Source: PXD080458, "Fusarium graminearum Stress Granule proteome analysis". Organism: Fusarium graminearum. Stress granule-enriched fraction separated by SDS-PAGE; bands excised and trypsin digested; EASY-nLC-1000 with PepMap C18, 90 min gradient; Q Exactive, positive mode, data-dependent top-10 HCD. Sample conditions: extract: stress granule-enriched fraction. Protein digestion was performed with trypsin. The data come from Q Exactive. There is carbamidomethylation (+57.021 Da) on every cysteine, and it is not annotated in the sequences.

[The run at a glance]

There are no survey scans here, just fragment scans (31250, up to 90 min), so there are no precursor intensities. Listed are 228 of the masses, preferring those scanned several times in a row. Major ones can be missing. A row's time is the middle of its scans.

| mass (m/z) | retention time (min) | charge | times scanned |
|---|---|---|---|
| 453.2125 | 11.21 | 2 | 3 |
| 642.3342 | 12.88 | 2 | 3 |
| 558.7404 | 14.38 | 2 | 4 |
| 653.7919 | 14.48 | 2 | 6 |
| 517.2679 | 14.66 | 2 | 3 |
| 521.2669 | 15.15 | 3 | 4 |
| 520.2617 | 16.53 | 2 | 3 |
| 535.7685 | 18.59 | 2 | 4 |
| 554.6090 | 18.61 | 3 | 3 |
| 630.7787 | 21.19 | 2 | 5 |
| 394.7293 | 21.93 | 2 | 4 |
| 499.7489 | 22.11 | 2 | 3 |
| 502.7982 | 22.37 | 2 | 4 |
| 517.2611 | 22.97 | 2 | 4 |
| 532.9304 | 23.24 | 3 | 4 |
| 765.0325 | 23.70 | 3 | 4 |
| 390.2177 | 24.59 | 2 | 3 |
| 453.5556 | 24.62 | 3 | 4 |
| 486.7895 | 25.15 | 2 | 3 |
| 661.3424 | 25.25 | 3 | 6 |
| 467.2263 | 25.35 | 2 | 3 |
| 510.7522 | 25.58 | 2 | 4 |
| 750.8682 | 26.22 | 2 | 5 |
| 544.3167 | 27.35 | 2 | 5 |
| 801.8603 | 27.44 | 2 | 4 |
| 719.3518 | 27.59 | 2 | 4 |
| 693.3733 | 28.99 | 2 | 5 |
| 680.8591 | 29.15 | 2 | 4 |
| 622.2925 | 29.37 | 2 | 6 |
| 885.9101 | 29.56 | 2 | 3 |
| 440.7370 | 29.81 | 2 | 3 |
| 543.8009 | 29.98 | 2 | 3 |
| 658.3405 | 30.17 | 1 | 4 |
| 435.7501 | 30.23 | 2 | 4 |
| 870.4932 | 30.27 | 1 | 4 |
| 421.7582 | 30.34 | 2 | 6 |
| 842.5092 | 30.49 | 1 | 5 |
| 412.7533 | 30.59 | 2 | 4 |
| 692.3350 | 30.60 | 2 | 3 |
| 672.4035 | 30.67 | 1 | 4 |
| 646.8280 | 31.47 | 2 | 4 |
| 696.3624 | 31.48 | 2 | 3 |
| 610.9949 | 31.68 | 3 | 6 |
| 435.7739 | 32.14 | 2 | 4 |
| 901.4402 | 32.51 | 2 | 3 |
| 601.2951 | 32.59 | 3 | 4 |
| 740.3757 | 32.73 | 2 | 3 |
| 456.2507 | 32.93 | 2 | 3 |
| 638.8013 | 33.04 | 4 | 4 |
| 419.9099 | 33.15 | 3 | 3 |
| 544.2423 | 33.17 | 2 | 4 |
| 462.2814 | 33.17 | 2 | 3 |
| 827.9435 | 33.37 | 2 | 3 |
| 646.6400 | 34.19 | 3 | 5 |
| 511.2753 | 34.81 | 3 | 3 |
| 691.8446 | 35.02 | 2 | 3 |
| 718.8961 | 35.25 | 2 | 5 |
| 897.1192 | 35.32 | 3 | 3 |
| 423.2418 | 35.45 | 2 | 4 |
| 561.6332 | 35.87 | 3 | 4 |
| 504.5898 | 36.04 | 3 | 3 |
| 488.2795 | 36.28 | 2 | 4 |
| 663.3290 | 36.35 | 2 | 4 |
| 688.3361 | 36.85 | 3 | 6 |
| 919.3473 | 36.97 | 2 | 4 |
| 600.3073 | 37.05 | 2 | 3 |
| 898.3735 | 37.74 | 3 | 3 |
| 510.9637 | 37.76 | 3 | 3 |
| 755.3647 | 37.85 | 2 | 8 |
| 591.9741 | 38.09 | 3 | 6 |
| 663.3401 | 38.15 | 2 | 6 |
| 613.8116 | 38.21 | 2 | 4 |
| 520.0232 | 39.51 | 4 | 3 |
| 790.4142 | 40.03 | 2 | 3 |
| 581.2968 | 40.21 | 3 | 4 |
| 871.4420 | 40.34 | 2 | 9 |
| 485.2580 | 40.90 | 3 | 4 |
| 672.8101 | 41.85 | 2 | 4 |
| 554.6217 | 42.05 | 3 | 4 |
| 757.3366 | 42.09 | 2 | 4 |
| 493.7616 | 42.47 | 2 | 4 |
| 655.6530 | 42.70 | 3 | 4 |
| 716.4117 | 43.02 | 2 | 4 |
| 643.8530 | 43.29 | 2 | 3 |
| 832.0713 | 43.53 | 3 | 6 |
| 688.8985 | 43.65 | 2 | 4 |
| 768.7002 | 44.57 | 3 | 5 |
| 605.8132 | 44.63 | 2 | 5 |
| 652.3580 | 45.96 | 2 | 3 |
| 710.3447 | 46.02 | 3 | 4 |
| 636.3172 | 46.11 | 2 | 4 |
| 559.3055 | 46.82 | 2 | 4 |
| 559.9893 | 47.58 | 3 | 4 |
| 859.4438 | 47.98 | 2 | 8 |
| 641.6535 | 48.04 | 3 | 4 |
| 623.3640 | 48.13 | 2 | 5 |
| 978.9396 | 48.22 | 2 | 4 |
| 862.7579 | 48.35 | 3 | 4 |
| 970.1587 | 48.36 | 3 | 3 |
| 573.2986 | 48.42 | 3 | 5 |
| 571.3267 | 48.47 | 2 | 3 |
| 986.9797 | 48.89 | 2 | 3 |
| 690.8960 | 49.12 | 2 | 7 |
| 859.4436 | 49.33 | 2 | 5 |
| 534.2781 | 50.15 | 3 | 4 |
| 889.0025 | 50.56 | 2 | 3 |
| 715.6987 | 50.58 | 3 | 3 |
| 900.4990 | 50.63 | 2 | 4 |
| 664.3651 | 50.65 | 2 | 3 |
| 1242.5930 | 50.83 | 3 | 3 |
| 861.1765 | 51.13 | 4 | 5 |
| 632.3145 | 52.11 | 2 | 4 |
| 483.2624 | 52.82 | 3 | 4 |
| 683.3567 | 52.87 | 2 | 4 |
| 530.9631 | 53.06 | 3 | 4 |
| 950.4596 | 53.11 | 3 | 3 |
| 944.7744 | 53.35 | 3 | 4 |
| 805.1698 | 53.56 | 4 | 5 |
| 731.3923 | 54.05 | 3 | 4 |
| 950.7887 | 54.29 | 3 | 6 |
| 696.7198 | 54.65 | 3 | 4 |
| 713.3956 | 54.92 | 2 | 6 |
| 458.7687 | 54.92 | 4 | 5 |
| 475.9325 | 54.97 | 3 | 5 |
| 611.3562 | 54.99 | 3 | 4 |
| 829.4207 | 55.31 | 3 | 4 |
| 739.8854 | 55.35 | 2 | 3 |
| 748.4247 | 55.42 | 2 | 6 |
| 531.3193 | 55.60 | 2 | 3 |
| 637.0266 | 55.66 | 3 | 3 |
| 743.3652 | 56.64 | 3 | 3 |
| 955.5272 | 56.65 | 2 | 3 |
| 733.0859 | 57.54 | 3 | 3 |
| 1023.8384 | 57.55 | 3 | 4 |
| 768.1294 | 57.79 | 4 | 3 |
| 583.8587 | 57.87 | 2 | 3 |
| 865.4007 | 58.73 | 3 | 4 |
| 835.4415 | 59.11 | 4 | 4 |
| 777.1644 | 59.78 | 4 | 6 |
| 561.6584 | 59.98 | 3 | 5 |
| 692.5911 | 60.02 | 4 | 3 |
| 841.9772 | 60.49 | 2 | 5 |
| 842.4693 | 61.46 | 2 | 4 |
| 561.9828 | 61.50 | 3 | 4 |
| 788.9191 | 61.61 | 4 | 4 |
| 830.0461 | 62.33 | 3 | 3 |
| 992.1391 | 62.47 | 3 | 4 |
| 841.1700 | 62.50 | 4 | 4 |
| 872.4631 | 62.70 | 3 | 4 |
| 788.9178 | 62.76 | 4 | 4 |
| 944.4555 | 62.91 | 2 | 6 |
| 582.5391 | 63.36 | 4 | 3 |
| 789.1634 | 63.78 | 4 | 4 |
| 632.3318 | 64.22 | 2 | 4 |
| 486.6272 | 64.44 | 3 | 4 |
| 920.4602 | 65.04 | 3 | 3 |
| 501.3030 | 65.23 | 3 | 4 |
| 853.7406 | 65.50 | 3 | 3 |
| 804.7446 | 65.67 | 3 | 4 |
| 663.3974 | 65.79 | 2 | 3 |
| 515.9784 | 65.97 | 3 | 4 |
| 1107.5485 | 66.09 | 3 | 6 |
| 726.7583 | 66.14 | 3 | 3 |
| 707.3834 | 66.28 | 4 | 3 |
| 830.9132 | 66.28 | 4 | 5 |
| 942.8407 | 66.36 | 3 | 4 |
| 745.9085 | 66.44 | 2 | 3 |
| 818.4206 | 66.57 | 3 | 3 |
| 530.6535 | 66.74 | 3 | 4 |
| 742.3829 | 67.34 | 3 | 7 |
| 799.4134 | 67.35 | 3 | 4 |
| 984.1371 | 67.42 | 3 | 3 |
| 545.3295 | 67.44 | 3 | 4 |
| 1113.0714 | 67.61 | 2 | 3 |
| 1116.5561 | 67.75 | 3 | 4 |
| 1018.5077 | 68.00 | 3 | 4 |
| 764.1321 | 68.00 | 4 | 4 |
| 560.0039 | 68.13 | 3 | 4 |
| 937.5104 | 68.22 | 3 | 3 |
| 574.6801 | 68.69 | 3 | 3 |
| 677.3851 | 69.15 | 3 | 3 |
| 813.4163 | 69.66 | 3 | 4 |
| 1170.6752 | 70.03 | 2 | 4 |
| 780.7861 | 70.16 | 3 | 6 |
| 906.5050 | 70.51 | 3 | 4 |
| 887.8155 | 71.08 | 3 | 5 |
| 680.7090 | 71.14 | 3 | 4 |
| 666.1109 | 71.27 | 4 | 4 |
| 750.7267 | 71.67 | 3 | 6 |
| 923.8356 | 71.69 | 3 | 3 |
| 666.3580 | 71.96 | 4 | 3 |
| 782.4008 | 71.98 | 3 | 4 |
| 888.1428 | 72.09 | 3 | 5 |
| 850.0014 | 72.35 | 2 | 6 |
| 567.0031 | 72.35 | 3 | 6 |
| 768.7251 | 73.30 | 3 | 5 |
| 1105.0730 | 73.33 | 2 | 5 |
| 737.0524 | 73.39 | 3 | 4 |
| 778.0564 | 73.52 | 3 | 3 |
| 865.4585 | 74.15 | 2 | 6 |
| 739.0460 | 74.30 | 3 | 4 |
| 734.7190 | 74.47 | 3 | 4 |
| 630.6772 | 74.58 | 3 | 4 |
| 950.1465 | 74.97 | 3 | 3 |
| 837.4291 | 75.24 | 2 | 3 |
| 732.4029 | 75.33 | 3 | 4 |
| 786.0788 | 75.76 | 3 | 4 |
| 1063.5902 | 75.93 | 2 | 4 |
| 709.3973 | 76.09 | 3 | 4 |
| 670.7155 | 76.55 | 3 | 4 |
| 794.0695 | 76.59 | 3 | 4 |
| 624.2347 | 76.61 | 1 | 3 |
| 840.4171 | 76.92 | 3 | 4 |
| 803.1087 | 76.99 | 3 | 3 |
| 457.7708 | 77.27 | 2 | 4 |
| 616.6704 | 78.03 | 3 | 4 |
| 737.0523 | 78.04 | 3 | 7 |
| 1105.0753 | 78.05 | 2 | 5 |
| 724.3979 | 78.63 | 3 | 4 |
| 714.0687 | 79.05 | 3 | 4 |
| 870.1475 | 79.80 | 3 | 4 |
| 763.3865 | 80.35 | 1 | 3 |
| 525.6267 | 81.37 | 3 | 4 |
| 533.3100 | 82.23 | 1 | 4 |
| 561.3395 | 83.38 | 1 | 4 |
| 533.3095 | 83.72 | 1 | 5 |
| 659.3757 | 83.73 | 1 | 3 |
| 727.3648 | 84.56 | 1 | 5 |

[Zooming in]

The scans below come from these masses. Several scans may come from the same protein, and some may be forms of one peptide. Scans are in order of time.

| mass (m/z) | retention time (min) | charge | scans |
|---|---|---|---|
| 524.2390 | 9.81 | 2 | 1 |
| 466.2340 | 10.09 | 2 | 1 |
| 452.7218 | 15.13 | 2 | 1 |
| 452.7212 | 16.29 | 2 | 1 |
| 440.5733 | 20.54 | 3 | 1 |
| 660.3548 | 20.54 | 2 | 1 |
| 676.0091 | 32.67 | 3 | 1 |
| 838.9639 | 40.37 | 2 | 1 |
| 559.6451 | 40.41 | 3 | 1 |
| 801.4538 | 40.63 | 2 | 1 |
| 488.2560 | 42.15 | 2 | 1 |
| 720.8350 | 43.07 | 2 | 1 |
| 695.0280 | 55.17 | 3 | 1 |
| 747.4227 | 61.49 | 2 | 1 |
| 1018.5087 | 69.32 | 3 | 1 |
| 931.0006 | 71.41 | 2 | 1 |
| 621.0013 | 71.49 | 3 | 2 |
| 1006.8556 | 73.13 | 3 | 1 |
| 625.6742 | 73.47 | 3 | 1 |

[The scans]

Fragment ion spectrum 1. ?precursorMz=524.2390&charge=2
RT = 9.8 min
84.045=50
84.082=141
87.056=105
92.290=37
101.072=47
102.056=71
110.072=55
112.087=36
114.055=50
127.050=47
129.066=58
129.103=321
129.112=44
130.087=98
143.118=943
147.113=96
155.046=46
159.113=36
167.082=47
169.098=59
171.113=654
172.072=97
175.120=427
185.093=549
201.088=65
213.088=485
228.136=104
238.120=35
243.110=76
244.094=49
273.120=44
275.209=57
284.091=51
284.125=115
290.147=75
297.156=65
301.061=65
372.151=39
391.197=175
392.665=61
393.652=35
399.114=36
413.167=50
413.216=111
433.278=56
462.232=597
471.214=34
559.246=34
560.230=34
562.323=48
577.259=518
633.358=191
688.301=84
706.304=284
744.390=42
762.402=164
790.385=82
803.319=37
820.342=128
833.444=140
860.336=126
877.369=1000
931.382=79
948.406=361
Peak assignments: 84.045: E-H2O immonium; 87.056: N immonium; 101.072: internal AG-CO; 102.056: E immonium; 112.087: R-NH3 immonium; 129.066: internal AG; 129.112: R immonium; 143.118: a2; 171.113: b2; 172.072: internal GN; 175.120: y1; 228.136: b3; 243.110: internal AGN; 244.094: internal NE; 273.120: y2-NH3; 290.147: y2; 372.151: internal AGNE; 391.197: y3; 462.232: y4; 559.246: y5-H2O; 560.230: y5-NH3; 577.259: y5; 706.304: y6; 803.319: y7-NH3; 820.342: y7; 860.336: y8-NH3; 877.369: y8; 931.382: y9-NH3; 948.406: y9
Best hit: VAGNEDATDR (high)

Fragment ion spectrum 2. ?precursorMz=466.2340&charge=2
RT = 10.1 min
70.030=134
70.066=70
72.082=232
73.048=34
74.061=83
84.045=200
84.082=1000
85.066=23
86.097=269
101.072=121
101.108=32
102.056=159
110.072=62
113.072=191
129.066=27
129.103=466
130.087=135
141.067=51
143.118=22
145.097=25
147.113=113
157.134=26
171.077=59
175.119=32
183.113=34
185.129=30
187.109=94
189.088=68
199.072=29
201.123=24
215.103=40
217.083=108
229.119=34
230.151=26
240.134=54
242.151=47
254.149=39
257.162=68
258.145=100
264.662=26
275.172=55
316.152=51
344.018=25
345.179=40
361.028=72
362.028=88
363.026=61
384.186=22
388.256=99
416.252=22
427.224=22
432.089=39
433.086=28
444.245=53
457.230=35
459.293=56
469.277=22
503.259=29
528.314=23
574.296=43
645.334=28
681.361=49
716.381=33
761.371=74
Peak assignments: 84.045: E-H2O immonium; 101.072: a1; 102.056: E immonium; 175.119: y1; 199.072: b2-NH3; 457.230: precursor-H2O^2+; 503.259: y5; 574.296: y6; 645.334: y7
Best hit: QSAAAAAGER (medium)

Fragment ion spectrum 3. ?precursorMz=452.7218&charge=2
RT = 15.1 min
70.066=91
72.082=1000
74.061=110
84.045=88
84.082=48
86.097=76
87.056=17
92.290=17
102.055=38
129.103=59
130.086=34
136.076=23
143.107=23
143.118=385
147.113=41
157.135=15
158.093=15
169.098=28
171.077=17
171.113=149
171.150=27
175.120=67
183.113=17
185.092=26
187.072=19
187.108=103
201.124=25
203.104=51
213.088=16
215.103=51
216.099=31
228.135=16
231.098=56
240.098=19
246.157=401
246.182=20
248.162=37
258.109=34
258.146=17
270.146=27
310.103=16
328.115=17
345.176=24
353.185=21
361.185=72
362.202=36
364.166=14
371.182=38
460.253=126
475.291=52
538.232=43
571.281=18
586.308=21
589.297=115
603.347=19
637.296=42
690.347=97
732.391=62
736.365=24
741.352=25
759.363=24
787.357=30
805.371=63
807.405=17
Peak assignments: 72.082: V immonium; 74.061: a1; 84.045: E-H2O immonium; 102.055: E immonium; 158.093: y1-NH3; 175.120: y1; 187.072: internal DA; 187.108: internal DV-CO; 215.103: internal DV; 246.157: y2; 361.185: y3; 571.281: y5-H2O; 589.297: y5
Best hit: TDVVEDAR (medium); alternatively TDVEVDAR (very low)
The peaks leave doubt about the order of one residue pair.

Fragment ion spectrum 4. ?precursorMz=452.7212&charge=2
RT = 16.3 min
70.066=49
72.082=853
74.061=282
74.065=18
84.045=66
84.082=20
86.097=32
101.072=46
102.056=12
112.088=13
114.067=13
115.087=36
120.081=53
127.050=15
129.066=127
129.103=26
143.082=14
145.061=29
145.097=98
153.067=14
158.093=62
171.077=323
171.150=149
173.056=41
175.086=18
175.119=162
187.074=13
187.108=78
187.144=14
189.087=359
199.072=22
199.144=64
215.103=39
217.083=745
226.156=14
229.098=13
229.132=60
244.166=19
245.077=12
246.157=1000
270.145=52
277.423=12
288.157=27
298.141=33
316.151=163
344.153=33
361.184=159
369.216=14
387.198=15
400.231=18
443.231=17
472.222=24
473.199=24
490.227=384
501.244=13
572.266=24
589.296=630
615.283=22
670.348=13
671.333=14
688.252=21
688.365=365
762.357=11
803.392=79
Peak assignments: 72.082: V immonium; 74.061: a1; 84.045: E-H2O immonium; 102.056: E immonium; 112.088: R-NH3 immonium; 158.093: y1-NH3; 171.150: internal VV-CO; 175.119: y1; 187.074: internal DA; 187.108: internal DV-CO; 189.087: a2; 199.072: b2-H2O; 199.144: internal VV; 215.103: internal DV; 217.083: b2; 229.132: y2-NH3; 245.077: internal ED; 246.157: y2; 288.157: a3; 298.141: b3-H2O; 316.151: b3; 361.184: y3; 472.222: y4-H2O; 473.199: y4-NH3; 490.227: y4; 572.266: y5-NH3; 589.296: y5; 670.348: y6-H2O; 671.333: y6-NH3; 688.365: y6; 803.392: y7
Best hit: TDVVEDAR (high)

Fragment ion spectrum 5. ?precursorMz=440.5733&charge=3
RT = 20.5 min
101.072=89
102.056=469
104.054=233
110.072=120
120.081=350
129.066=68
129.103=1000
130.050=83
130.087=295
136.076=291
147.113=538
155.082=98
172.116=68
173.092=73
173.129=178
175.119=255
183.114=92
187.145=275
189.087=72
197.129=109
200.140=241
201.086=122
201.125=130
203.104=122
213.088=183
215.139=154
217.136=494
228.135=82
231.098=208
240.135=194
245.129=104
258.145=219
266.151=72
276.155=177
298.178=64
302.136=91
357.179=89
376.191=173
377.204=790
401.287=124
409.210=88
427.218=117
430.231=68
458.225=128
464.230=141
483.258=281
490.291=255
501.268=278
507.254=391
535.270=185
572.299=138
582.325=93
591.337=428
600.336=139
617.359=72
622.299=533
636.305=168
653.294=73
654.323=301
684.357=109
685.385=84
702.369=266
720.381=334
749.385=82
Peak assignments: 102.056: E immonium; 129.103: y1-H2O; 130.087: y1-NH3; 147.113: y1; 183.114: b2-NH3; 200.140: b2; 258.145: y2-H2O; 276.155: y2; 302.136: internal AET; 377.204: y3; 430.231: internal KAET; 483.258: b5-H2O; 490.291: y4; 501.268: b5; 582.325: b6-H2O; 591.337: y5; 600.336: b6; 702.369: y6-H2O; 720.381: y6
Best hit: AKAETVETITEK (high)

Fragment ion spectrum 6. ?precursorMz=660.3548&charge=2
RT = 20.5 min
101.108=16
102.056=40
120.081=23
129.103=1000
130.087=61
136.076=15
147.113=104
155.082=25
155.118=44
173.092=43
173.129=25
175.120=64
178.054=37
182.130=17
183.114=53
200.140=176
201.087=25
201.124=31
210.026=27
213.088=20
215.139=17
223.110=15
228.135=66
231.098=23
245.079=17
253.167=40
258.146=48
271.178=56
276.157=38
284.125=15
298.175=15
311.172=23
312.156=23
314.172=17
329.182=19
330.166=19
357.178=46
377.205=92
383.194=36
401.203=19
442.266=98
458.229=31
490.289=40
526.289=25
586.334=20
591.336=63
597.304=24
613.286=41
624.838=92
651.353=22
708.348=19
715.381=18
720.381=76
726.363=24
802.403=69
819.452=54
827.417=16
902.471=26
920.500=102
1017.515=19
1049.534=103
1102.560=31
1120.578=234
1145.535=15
Same neutral mass as scan 5, in a different charge state and at about the same time. Recurring here: scan 5's b2, y1, y2, y3, y4, y5 and y6.
Peak assignments: 101.108: K immonium; 102.056: E immonium; 129.103: y1-H2O; 130.087: y1-NH3; 147.113: y1; 173.092: internal AE-CO; 173.129: internal TV-CO; 182.130: b2-H2O; 183.114: b2-NH3; 200.140: b2; 201.087: internal AE; 201.124: internal TV; 213.088: internal ET-H2O; 215.139: internal TI; 231.098: internal ET; 253.167: b3-H2O; 258.146: y2-H2O; 271.178: b3; 276.157: y2; 311.172: internal KAE-H2O; 312.156: internal ETV-H2O; 329.182: internal KAE; 330.166: internal ETV; 377.205: y3; 383.194: b4-NH3; 401.203: internal AETV; 490.289: y4; 591.336: y5; 624.838: y11^2+; 651.353: precursor-H2O^2+; 720.381: y6; 819.452: y7; 920.500: y8; 1049.534: y9; 1102.560: y10-H2O; 1120.578: y10
Best hit: AKAETVETITEK (high)

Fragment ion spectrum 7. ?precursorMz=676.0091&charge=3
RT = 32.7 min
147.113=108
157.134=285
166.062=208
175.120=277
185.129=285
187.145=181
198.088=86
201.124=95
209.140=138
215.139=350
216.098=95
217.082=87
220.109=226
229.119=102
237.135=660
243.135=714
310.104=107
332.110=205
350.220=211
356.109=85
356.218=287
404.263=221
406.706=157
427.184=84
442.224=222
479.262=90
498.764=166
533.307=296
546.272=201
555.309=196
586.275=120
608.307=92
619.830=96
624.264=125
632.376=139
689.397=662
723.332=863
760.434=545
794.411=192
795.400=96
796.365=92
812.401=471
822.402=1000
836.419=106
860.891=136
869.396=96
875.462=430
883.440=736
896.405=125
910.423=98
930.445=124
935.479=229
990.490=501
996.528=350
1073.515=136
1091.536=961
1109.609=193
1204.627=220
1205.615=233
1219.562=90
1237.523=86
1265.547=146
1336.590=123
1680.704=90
Peak assignments: 175.120: y1; 187.145: internal IT-CO; 201.124: internal VE-CO; 209.140: a2; 215.139: internal IT; 217.082: internal TD; 229.119: internal VE; 237.135: b2; 243.135: internal IE; 332.110: internal TDD; 350.220: b3; 404.263: y3; 479.262: b4; 533.307: y4; 546.272: y10^2+; 608.307: b5; 632.376: y5; 689.397: y6; 723.332: b6; 760.434: y7; 794.411: a7; 822.402: b7; 875.462: y8; 935.479: b8; 990.490: y9; 1091.536: y10; 1204.627: y11
Best hit: VHIEEDVITDDAGVETKR (high)

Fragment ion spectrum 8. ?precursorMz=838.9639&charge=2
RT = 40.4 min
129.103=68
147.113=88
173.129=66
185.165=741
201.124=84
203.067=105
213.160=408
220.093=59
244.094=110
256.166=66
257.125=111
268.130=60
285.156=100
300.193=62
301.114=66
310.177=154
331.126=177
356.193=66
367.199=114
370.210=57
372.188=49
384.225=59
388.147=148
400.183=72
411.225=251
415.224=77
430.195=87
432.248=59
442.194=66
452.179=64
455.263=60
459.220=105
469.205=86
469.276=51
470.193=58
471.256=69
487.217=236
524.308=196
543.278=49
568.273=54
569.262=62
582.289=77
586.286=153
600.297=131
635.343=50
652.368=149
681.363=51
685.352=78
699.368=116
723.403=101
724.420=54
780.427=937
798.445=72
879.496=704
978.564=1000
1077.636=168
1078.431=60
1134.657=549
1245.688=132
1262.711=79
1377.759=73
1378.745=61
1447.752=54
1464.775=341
Peak assignments: 129.103: y1-H2O; 147.113: y1; 173.129: internal IS-CO; 185.165: a2; 201.124: internal IS; 203.067: internal SD; 213.160: b2; 244.094: internal DQ; 256.166: internal GVV; 257.125: internal GAQ; 285.156: internal QGV; 300.193: b3; 301.114: internal DQG; 310.177: y2; 331.126: internal SDQ; 356.193: internal VGAQ; 370.210: internal GAQI; 384.225: internal QGVV; 388.147: internal SDQG; 400.183: internal DQGV; 411.225: y3; 415.224: b4; 524.308: y4; 543.278: b5; 582.289: b6-H2O; 600.297: b6; 635.343: y5-NH3; 652.368: y5; 681.363: b7-H2O; 699.368: b7; 723.403: y6; 780.427: y7; 798.445: b8; 879.496: y8; 978.564: y9; 1077.636: y10; 1134.657: y11; 1245.688: y12-NH3; 1262.711: y12; 1447.752: y14-NH3; 1464.775: y14
Best hit: VISDQGVVVGAQITYK (high)

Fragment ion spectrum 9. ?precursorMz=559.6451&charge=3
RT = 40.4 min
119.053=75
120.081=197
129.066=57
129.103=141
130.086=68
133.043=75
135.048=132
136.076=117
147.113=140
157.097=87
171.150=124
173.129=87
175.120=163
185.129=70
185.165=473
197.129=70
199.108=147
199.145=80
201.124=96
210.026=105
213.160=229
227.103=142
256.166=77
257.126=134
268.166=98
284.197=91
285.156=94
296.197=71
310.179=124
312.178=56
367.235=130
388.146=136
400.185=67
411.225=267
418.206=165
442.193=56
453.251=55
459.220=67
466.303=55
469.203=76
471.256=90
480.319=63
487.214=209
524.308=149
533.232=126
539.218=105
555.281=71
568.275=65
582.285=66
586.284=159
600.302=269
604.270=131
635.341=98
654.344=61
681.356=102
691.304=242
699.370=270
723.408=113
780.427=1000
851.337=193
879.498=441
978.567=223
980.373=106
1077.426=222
Same neutral mass as scan 8, at another charge and at about the same time. The peaks in common include scan 8's y1, y2, y3, y4, y6, y7, y8 and y9.
Peak assignments: 129.066: internal GA; 129.103: y1-H2O; 130.086: y1-NH3; 136.076: Y immonium; 147.113: y1; 157.097: internal GV; 171.150: internal VV-CO; 173.129: internal IS-CO; 185.165: a2; 199.145: internal VV; 201.124: internal IS; 213.160: b2; 256.166: internal GVV; 257.126: internal GAQ; 285.156: internal QGV; 310.179: y2; 388.146: internal SDQG; 400.185: internal DQGV; 411.225: y3; 524.308: y4; 582.285: b6-H2O; 600.302: b6; 635.341: y5-NH3; 681.356: b7-H2O; 699.370: b7; 723.408: y6; 780.427: y7; 879.498: y8; 978.567: y9
Best hit: VISDQGVVVGAQITYK (high)

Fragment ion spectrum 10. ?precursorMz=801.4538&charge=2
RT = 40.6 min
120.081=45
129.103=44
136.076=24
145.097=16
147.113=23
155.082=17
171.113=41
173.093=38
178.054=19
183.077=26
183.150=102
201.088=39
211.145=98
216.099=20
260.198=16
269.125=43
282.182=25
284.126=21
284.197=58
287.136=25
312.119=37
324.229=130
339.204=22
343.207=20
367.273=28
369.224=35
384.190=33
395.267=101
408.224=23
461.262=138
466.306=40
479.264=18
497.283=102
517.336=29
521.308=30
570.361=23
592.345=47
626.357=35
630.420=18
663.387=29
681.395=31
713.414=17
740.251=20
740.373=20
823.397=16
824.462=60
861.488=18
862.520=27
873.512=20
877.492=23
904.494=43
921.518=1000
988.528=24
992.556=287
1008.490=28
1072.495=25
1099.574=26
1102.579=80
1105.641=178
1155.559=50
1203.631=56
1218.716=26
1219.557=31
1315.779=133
Peak assignments: 171.113: internal VA; 183.150: internal PI-CO; 211.145: internal PI; 216.099: internal SQ; 269.125: b3-H2O; 282.182: internal LAP; 287.136: b3; 324.229: internal PIL; 339.204: internal QPI; 343.207: y3; 384.190: b4; 395.267: internal PILA; 461.262: y9^2+; 479.264: b5-H2O; 592.345: b6-H2O; 626.357: y6; 663.387: b7-H2O; 681.395: b7; 713.414: y14-H2O^2+; 824.462: y8; 904.494: y9-NH3; 921.518: y9; 992.556: y10; 1105.641: y11; 1218.716: y12; 1315.779: y13
Best hit: ASQPILAPPTPSVAPR (high)

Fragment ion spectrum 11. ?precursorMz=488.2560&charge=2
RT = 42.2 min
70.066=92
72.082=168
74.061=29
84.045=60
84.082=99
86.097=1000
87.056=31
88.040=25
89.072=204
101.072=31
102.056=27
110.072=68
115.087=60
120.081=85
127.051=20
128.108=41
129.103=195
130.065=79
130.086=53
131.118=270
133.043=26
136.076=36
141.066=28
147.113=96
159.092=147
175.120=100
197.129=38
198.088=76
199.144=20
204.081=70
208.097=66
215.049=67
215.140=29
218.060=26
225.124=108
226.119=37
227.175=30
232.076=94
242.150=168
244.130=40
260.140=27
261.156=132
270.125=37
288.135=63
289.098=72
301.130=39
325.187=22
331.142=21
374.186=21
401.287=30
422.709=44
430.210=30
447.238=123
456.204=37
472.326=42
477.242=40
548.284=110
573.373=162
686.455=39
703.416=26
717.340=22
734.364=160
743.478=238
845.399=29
Peak assignments: 74.061: T immonium; 84.045: Q-NH3 immonium; 84.082: K-NH3 immonium; 86.097: L/I immonium; 87.056: N immonium; 101.072: Q immonium; 129.103: y1-H2O; 130.086: y1-NH3; 147.113: y1; 159.092: W immonium; 225.124: b2-NH3; 242.150: b2; 244.130: y2-NH3; 260.140: internal WT-CO; 261.156: y2; 270.125: internal WT-H2O; 288.135: internal WT; 301.130: internal WN; 422.709: y6-H2O^2+; 430.210: y3-NH3; 447.238: y3; 548.284: y4; 717.340: y5-NH3; 734.364: y5; 845.399: y6-NH3
Best hit: LQWTWNK (high)

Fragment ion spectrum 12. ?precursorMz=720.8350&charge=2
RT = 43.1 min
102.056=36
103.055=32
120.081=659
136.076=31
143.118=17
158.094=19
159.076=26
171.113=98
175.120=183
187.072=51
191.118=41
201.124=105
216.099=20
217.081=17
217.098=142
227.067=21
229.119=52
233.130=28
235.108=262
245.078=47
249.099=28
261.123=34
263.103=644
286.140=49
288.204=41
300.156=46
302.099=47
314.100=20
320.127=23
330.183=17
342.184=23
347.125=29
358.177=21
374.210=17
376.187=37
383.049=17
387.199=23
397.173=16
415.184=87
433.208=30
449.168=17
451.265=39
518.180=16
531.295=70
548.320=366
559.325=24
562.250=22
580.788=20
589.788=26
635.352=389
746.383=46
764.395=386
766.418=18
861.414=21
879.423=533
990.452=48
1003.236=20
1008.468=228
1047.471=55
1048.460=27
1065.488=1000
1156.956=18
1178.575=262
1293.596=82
Peak assignments: 102.056: E immonium; 120.081: F immonium; 136.076: Y immonium; 143.118: internal LG-CO; 158.094: y1-NH3; 159.076: internal GE-CO; 171.113: internal LG; 175.120: y1; 187.072: internal GE; 201.124: internal DL-CO; 217.081: internal ES; 227.067: internal ED-H2O; 229.119: internal DL; 233.130: internal PY-CO; 235.108: a2; 245.078: internal ED; 261.123: internal PY; 263.103: b2; 286.140: internal DLG; 288.204: y2; 300.156: internal LGE; 302.099: internal GED; 358.177: b3-H2O; 374.210: internal PYI; 376.187: b3; 415.184: internal DLGE; 433.208: b4; 451.265: y3; 531.295: y4-NH3; 548.320: y4; 562.250: b5; 580.788: y10-H2O^2+; 589.788: y10^2+; 635.352: y5; 746.383: y6-H2O; 764.395: y6; 861.414: y7-H2O; 879.423: y7; 990.452: y8-H2O; 1008.468: y8; 1047.471: y9-H2O; 1048.460: y9-NH3; 1065.488: y9; 1178.575: y10; 1293.596: y11
Best hit: FDLGEDESPYIR (high)

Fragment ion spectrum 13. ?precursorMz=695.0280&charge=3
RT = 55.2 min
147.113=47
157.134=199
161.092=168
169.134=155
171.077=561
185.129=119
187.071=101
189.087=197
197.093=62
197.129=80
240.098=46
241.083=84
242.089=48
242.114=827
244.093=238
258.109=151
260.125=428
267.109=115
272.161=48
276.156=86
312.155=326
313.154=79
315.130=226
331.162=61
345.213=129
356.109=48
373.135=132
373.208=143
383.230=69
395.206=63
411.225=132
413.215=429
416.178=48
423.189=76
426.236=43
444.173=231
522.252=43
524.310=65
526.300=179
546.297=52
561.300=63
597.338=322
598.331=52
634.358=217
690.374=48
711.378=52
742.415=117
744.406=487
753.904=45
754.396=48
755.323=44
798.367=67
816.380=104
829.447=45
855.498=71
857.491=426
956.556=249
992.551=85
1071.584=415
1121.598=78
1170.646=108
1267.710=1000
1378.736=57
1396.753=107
Peak assignments: 147.113: y1; 157.134: internal AI-CO; 161.092: a2; 169.134: internal PV-CO; 171.077: b2-H2O; 185.129: internal AI; 187.071: internal AD; 189.087: b2; 197.129: internal PV; 240.098: internal QE-H2O; 242.114: b3-H2O; 244.093: internal DQ; 258.109: internal QE; 260.125: b3; 267.109: internal HE; 272.161: internal SAI; 276.156: y2; 312.155: internal PVD; 315.130: internal ADQ; 345.213: a4; 373.135: internal DQE; 373.208: b4; 395.206: y3-H2O; 411.225: internal PVDV; 413.215: y3; 426.236: b5-H2O; 444.173: internal ADQE; 524.310: internal PVDVL; 526.300: y4; 597.338: y5; 634.358: y11^2+; 744.406: y6; 753.904: y13-H2O^2+; 754.396: y13-NH3^2+; 798.367: b8-H2O; 816.380: b8; 857.491: y7; 956.556: y8; 1071.584: y9; 1170.646: y10; 1267.710: y11; 1378.736: y12-H2O; 1396.753: y12
Best hit: TSAIADQEPVDVLFAIHEK (high)

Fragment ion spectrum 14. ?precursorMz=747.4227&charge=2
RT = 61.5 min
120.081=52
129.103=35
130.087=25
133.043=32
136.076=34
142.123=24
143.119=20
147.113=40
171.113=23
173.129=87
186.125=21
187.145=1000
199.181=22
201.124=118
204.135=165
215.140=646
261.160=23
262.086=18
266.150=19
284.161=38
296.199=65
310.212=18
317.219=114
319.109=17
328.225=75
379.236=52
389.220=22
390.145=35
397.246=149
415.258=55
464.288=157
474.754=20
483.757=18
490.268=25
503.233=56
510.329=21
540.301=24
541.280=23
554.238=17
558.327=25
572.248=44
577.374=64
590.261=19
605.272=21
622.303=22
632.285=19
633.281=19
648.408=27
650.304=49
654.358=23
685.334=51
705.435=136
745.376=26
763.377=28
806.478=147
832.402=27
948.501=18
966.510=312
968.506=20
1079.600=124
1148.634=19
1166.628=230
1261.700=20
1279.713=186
Peak assignments: 120.081: F immonium; 129.103: y1-H2O; 130.087: y1-NH3; 133.043: C(cam) immonium; 143.119: internal LG-CO; 147.113: y1; 171.113: internal LG; 173.129: internal LS-CO; 186.125: y2-H2O; 187.145: a2; 201.124: internal LS; 204.135: y2; 215.140: b2; 261.160: internal LF; 262.086: internal CT; 310.212: b3-H2O; 317.219: y3; 319.109: internal CTG; 328.225: b3; 389.220: internal GALF; 390.145: internal CTGA; 397.246: b4-H2O; 415.258: b4; 464.288: y4; 474.754: y9-H2O^2+; 483.757: y9^2+; 510.329: b5-H2O; 540.301: y10^2+; 577.374: y5; 648.408: y6; 705.435: y7; 806.478: y8; 948.501: y9-H2O; 966.510: y9; 1079.600: y10; 1166.628: y11; 1261.700: y12-H2O; 1279.713: y12
Best hit: TILSICTGALFLGK (high)

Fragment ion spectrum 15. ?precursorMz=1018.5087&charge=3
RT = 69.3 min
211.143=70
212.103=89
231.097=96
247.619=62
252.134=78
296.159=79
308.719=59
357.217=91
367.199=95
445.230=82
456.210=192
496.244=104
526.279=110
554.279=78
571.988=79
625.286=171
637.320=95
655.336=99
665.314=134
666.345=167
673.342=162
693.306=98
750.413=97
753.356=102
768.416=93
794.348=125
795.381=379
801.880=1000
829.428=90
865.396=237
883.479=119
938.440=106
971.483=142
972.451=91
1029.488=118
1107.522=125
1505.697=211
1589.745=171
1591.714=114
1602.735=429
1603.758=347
Peak assignments: 211.143: internal LP; 231.097: internal TE; 296.159: internal PPT; 367.199: internal PPTA; 445.230: b4; 456.210: internal PTAGE; 496.244: internal PPTAE; 625.286: internal PPTAEE; 655.336: b6-H2O; 665.314: y6; 673.342: b6; 753.356: y14^2+; 768.416: b7-H2O; 794.348: y7; 801.880: y15^2+; 865.396: y8; 883.479: b8; 972.451: y19-NH3^2+; 1029.488: y20^2+; 1107.522: y10; 1505.697: y14; 1602.735: y15
Best hit: TITEVELPLPTAGEPPTAEEIAEMMNAAK (fairly high)

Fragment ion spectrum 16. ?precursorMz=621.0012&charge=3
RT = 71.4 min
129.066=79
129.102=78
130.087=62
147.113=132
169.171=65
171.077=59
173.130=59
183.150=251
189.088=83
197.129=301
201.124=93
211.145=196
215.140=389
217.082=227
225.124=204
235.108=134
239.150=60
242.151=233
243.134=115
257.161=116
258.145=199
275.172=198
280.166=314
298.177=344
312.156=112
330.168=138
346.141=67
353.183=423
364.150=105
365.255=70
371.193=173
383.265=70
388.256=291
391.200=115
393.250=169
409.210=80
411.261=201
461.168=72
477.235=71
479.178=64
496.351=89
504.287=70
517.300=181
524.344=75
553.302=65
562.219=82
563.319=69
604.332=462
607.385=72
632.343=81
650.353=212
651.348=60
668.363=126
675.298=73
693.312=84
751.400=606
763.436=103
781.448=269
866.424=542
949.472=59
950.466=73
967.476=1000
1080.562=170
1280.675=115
Peak assignments: 129.102: y1-H2O; 130.087: y1-NH3; 147.113: y1; 173.130: internal LS-CO; 183.150: internal PL-CO; 189.088: internal TD-CO; 201.124: internal LS; 211.145: internal PL; 215.140: a2; 217.082: internal TD; 225.124: b2-H2O; 235.108: internal FS; 242.151: internal LQ; 243.134: b2; 257.161: y2-H2O; 258.145: y2-NH3; 275.172: y2; 280.166: internal PLS-H2O; 298.177: internal PLS; 312.156: internal ITD-H2O; 330.168: internal ITD; 346.141: internal TDF-H2O; 353.183: b3-H2O; 364.150: internal TDF; 371.193: b3; 388.256: y3; 411.261: internal PLSL; 477.235: internal ITDF; 479.178: internal DFSE; 517.300: y4; 524.344: internal PLSLI; 563.319: b5-H2O; 604.332: y5; 650.353: b6-H2O; 668.363: b6; 751.400: y6; 763.436: b7-H2O; 781.448: b7; 866.424: y7; 949.472: y8-H2O; 967.476: y8; 1080.562: y9; 1280.675: y11
Best hit: ELQPLSLITDFSELQK (high)

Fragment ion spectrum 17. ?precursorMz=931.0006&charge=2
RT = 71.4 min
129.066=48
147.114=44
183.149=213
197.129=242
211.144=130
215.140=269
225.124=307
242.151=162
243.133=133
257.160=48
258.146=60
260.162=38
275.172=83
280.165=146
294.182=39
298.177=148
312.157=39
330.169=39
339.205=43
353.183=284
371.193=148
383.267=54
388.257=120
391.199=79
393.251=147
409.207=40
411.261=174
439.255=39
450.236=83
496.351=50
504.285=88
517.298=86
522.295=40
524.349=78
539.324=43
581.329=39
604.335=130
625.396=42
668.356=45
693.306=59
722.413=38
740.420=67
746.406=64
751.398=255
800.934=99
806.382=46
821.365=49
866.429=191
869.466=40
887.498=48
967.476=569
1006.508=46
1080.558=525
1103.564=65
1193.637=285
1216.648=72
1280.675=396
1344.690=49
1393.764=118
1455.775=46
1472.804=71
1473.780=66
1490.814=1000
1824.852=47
The same neutral mass as scan 16, at another charge and at about the same time. The peaks in common include that scan's y3, y4, y5, y6, y7, y8, y9 and y11.
Peak assignments: 147.114: y1; 183.149: internal PL-CO; 211.144: internal PL; 215.140: a2; 225.124: b2-H2O; 242.151: internal LQ; 243.133: b2; 257.160: y2-H2O; 258.146: y2-NH3; 275.172: y2; 280.165: internal PLS-H2O; 298.177: internal PLS; 312.157: internal ITD-H2O; 330.169: internal ITD; 339.205: internal LQP; 353.183: b3-H2O; 371.193: b3; 388.257: y3; 411.261: internal PLSL; 450.236: b4-H2O; 517.298: y4; 524.349: internal PLSLI; 581.329: b5; 604.335: y5; 625.396: internal PLSLIT; 668.356: b6; 751.398: y6; 800.934: y14-H2O^2+; 866.429: y7; 967.476: y8; 1080.558: y9; 1193.637: y10; 1280.675: y11; 1344.690: b12; 1393.764: y12; 1472.804: y13-H2O; 1473.780: y13-NH3; 1490.814: y13
Best hit: ELQPLSLITDFSELQK (high)

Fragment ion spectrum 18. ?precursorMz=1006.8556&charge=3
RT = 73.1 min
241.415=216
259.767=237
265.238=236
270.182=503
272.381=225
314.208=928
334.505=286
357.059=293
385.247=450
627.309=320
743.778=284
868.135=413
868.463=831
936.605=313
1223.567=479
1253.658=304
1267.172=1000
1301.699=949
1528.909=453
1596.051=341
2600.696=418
Peak assignments: no assignments
Best hit: unknown

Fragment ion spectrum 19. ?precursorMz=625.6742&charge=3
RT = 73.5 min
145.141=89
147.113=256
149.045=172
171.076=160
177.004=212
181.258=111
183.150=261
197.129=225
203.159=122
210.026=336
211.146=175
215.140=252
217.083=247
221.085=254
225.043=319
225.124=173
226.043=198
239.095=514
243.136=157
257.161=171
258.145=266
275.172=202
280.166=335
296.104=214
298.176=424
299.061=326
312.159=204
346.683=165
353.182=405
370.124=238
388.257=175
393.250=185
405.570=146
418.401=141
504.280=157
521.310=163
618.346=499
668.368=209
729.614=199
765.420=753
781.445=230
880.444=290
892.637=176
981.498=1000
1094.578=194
Against scan 17, the neutral mass is about 14.01 Da heavier. Recurring here: scan 17's b2, b6, y1, y2 and y3. Moved by the same mass: that scan's y5 to 618.346, y6 to 765.420, y7 to 880.444, y8 to 981.498, y9 to 1094.578.
Peak assignments: 147.113: y1; 183.150: internal PL-CO; 211.146: internal PL; 215.140: a2; 217.083: internal TD; 225.124: b2-H2O; 243.136: b2; 257.161: y2-H2O; 258.145: y2-NH3; 275.172: y2; 280.166: internal PLS-H2O; 298.176: internal PLS; 353.182: b3-H2O; 388.257: y3; 618.346: y5; 668.368: b6; 765.420: y6; 781.445: b7; 880.444: y7; 981.498: y8; 1094.578: y9
Best hit: ELQPLSLITDFSE[Methyl]LQK (fairly high)

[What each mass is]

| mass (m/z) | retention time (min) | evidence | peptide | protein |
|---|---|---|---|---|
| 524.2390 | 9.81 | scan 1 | VAGNEDATDR | Uncharacterized protein (A0A8H3JH56) |
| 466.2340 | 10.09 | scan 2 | QSAAAAAGER (uncertain) | Uncharacterized protein (A0A8H3JH56), if the peptide is right |
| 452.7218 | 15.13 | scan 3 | TDVVEDAR (uncertain) | DJ-1/PfpI domain-containing protein (A0A2H3FCQ4), if the peptide is right |
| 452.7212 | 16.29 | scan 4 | TDVVEDAR | DJ-1/PfpI domain-containing protein (A0A2H3FCQ4) |
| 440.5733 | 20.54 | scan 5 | AKAETVETITEK | HTH APSES-type domain-containing protein (A0A2H3HII4) |
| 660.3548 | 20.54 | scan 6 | AKAETVETITEK | HTH APSES-type domain-containing protein (A0A2H3HII4) |
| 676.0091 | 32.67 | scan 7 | VHIEEDVITDDAGVETKR | HTH APSES-type domain-containing protein (A0A2H3HII4) |
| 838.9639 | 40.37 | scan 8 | VISDQGVVVGAQITYK | DJ-1/PfpI domain-containing protein (A0A2H3FCQ4) |
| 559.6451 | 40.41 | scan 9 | VISDQGVVVGAQITYK | DJ-1/PfpI domain-containing protein (A0A2H3FCQ4) |
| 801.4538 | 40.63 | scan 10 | ASQPILAPPTPSVAPR | HTH APSES-type domain-containing protein (A0A2H3HII4) |
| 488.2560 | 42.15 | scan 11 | LQWTWNK | DJ-1/PfpI domain-containing protein (A0A2H3FCQ4) |
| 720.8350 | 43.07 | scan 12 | FDLGEDESPYIR | DJ-1/PfpI domain-containing protein (A0A2H3FCQ4) |
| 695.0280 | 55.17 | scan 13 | TSAIADQEPVDVLFAIHEK | DJ-1/PfpI domain-containing protein (A0A2H3FCQ4) |
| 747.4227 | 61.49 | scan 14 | TILSICTGALFLGK | DJ-1/PfpI domain-containing protein (A0A2H3FCQ4) |
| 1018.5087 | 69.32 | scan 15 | TITEVELPLPTAGEPPTAEEIAEMMNAAK | HTH APSES-type domain-containing protein (A0A2H3HII4) |
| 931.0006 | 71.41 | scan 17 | ELQPLSLITDFSELQK | DJ-1/PfpI domain-containing protein (A0A2H3FCQ4) |
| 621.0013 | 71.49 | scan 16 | ELQPLSLITDFSELQK | DJ-1/PfpI domain-containing protein (A0A2H3FCQ4) |
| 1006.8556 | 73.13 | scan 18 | not assigned | - |
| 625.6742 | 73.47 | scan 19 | ELQPLSLITDFSE[Methyl]LQK | DJ-1/PfpI domain-containing protein (A0A2H3FCQ4) |

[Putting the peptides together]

- Scans 4, 8, 9, 11, 12, 13, 14, 16, 17 and 19: 7 peptides of DJ-1/PfpI domain-containing protein (FUG_LOCUS187936, A0A2H3FCQ4, Gibberella zeae). These scans cover residues 6-24, 64-79, 105-120, 128-141, 176-183, 191-202 and 279-285 of its 294 residues. Scan 3 may belong here too.
- Scans 5, 6, 7, 10 and 15: 4 peptides of HTH APSES-type domain-containing protein (FUG_LOCUS337096, A0A2H3HII4, Gibberella zeae). These scans cover residues 179-194, 222-233 and 278-324 of its 418 residues.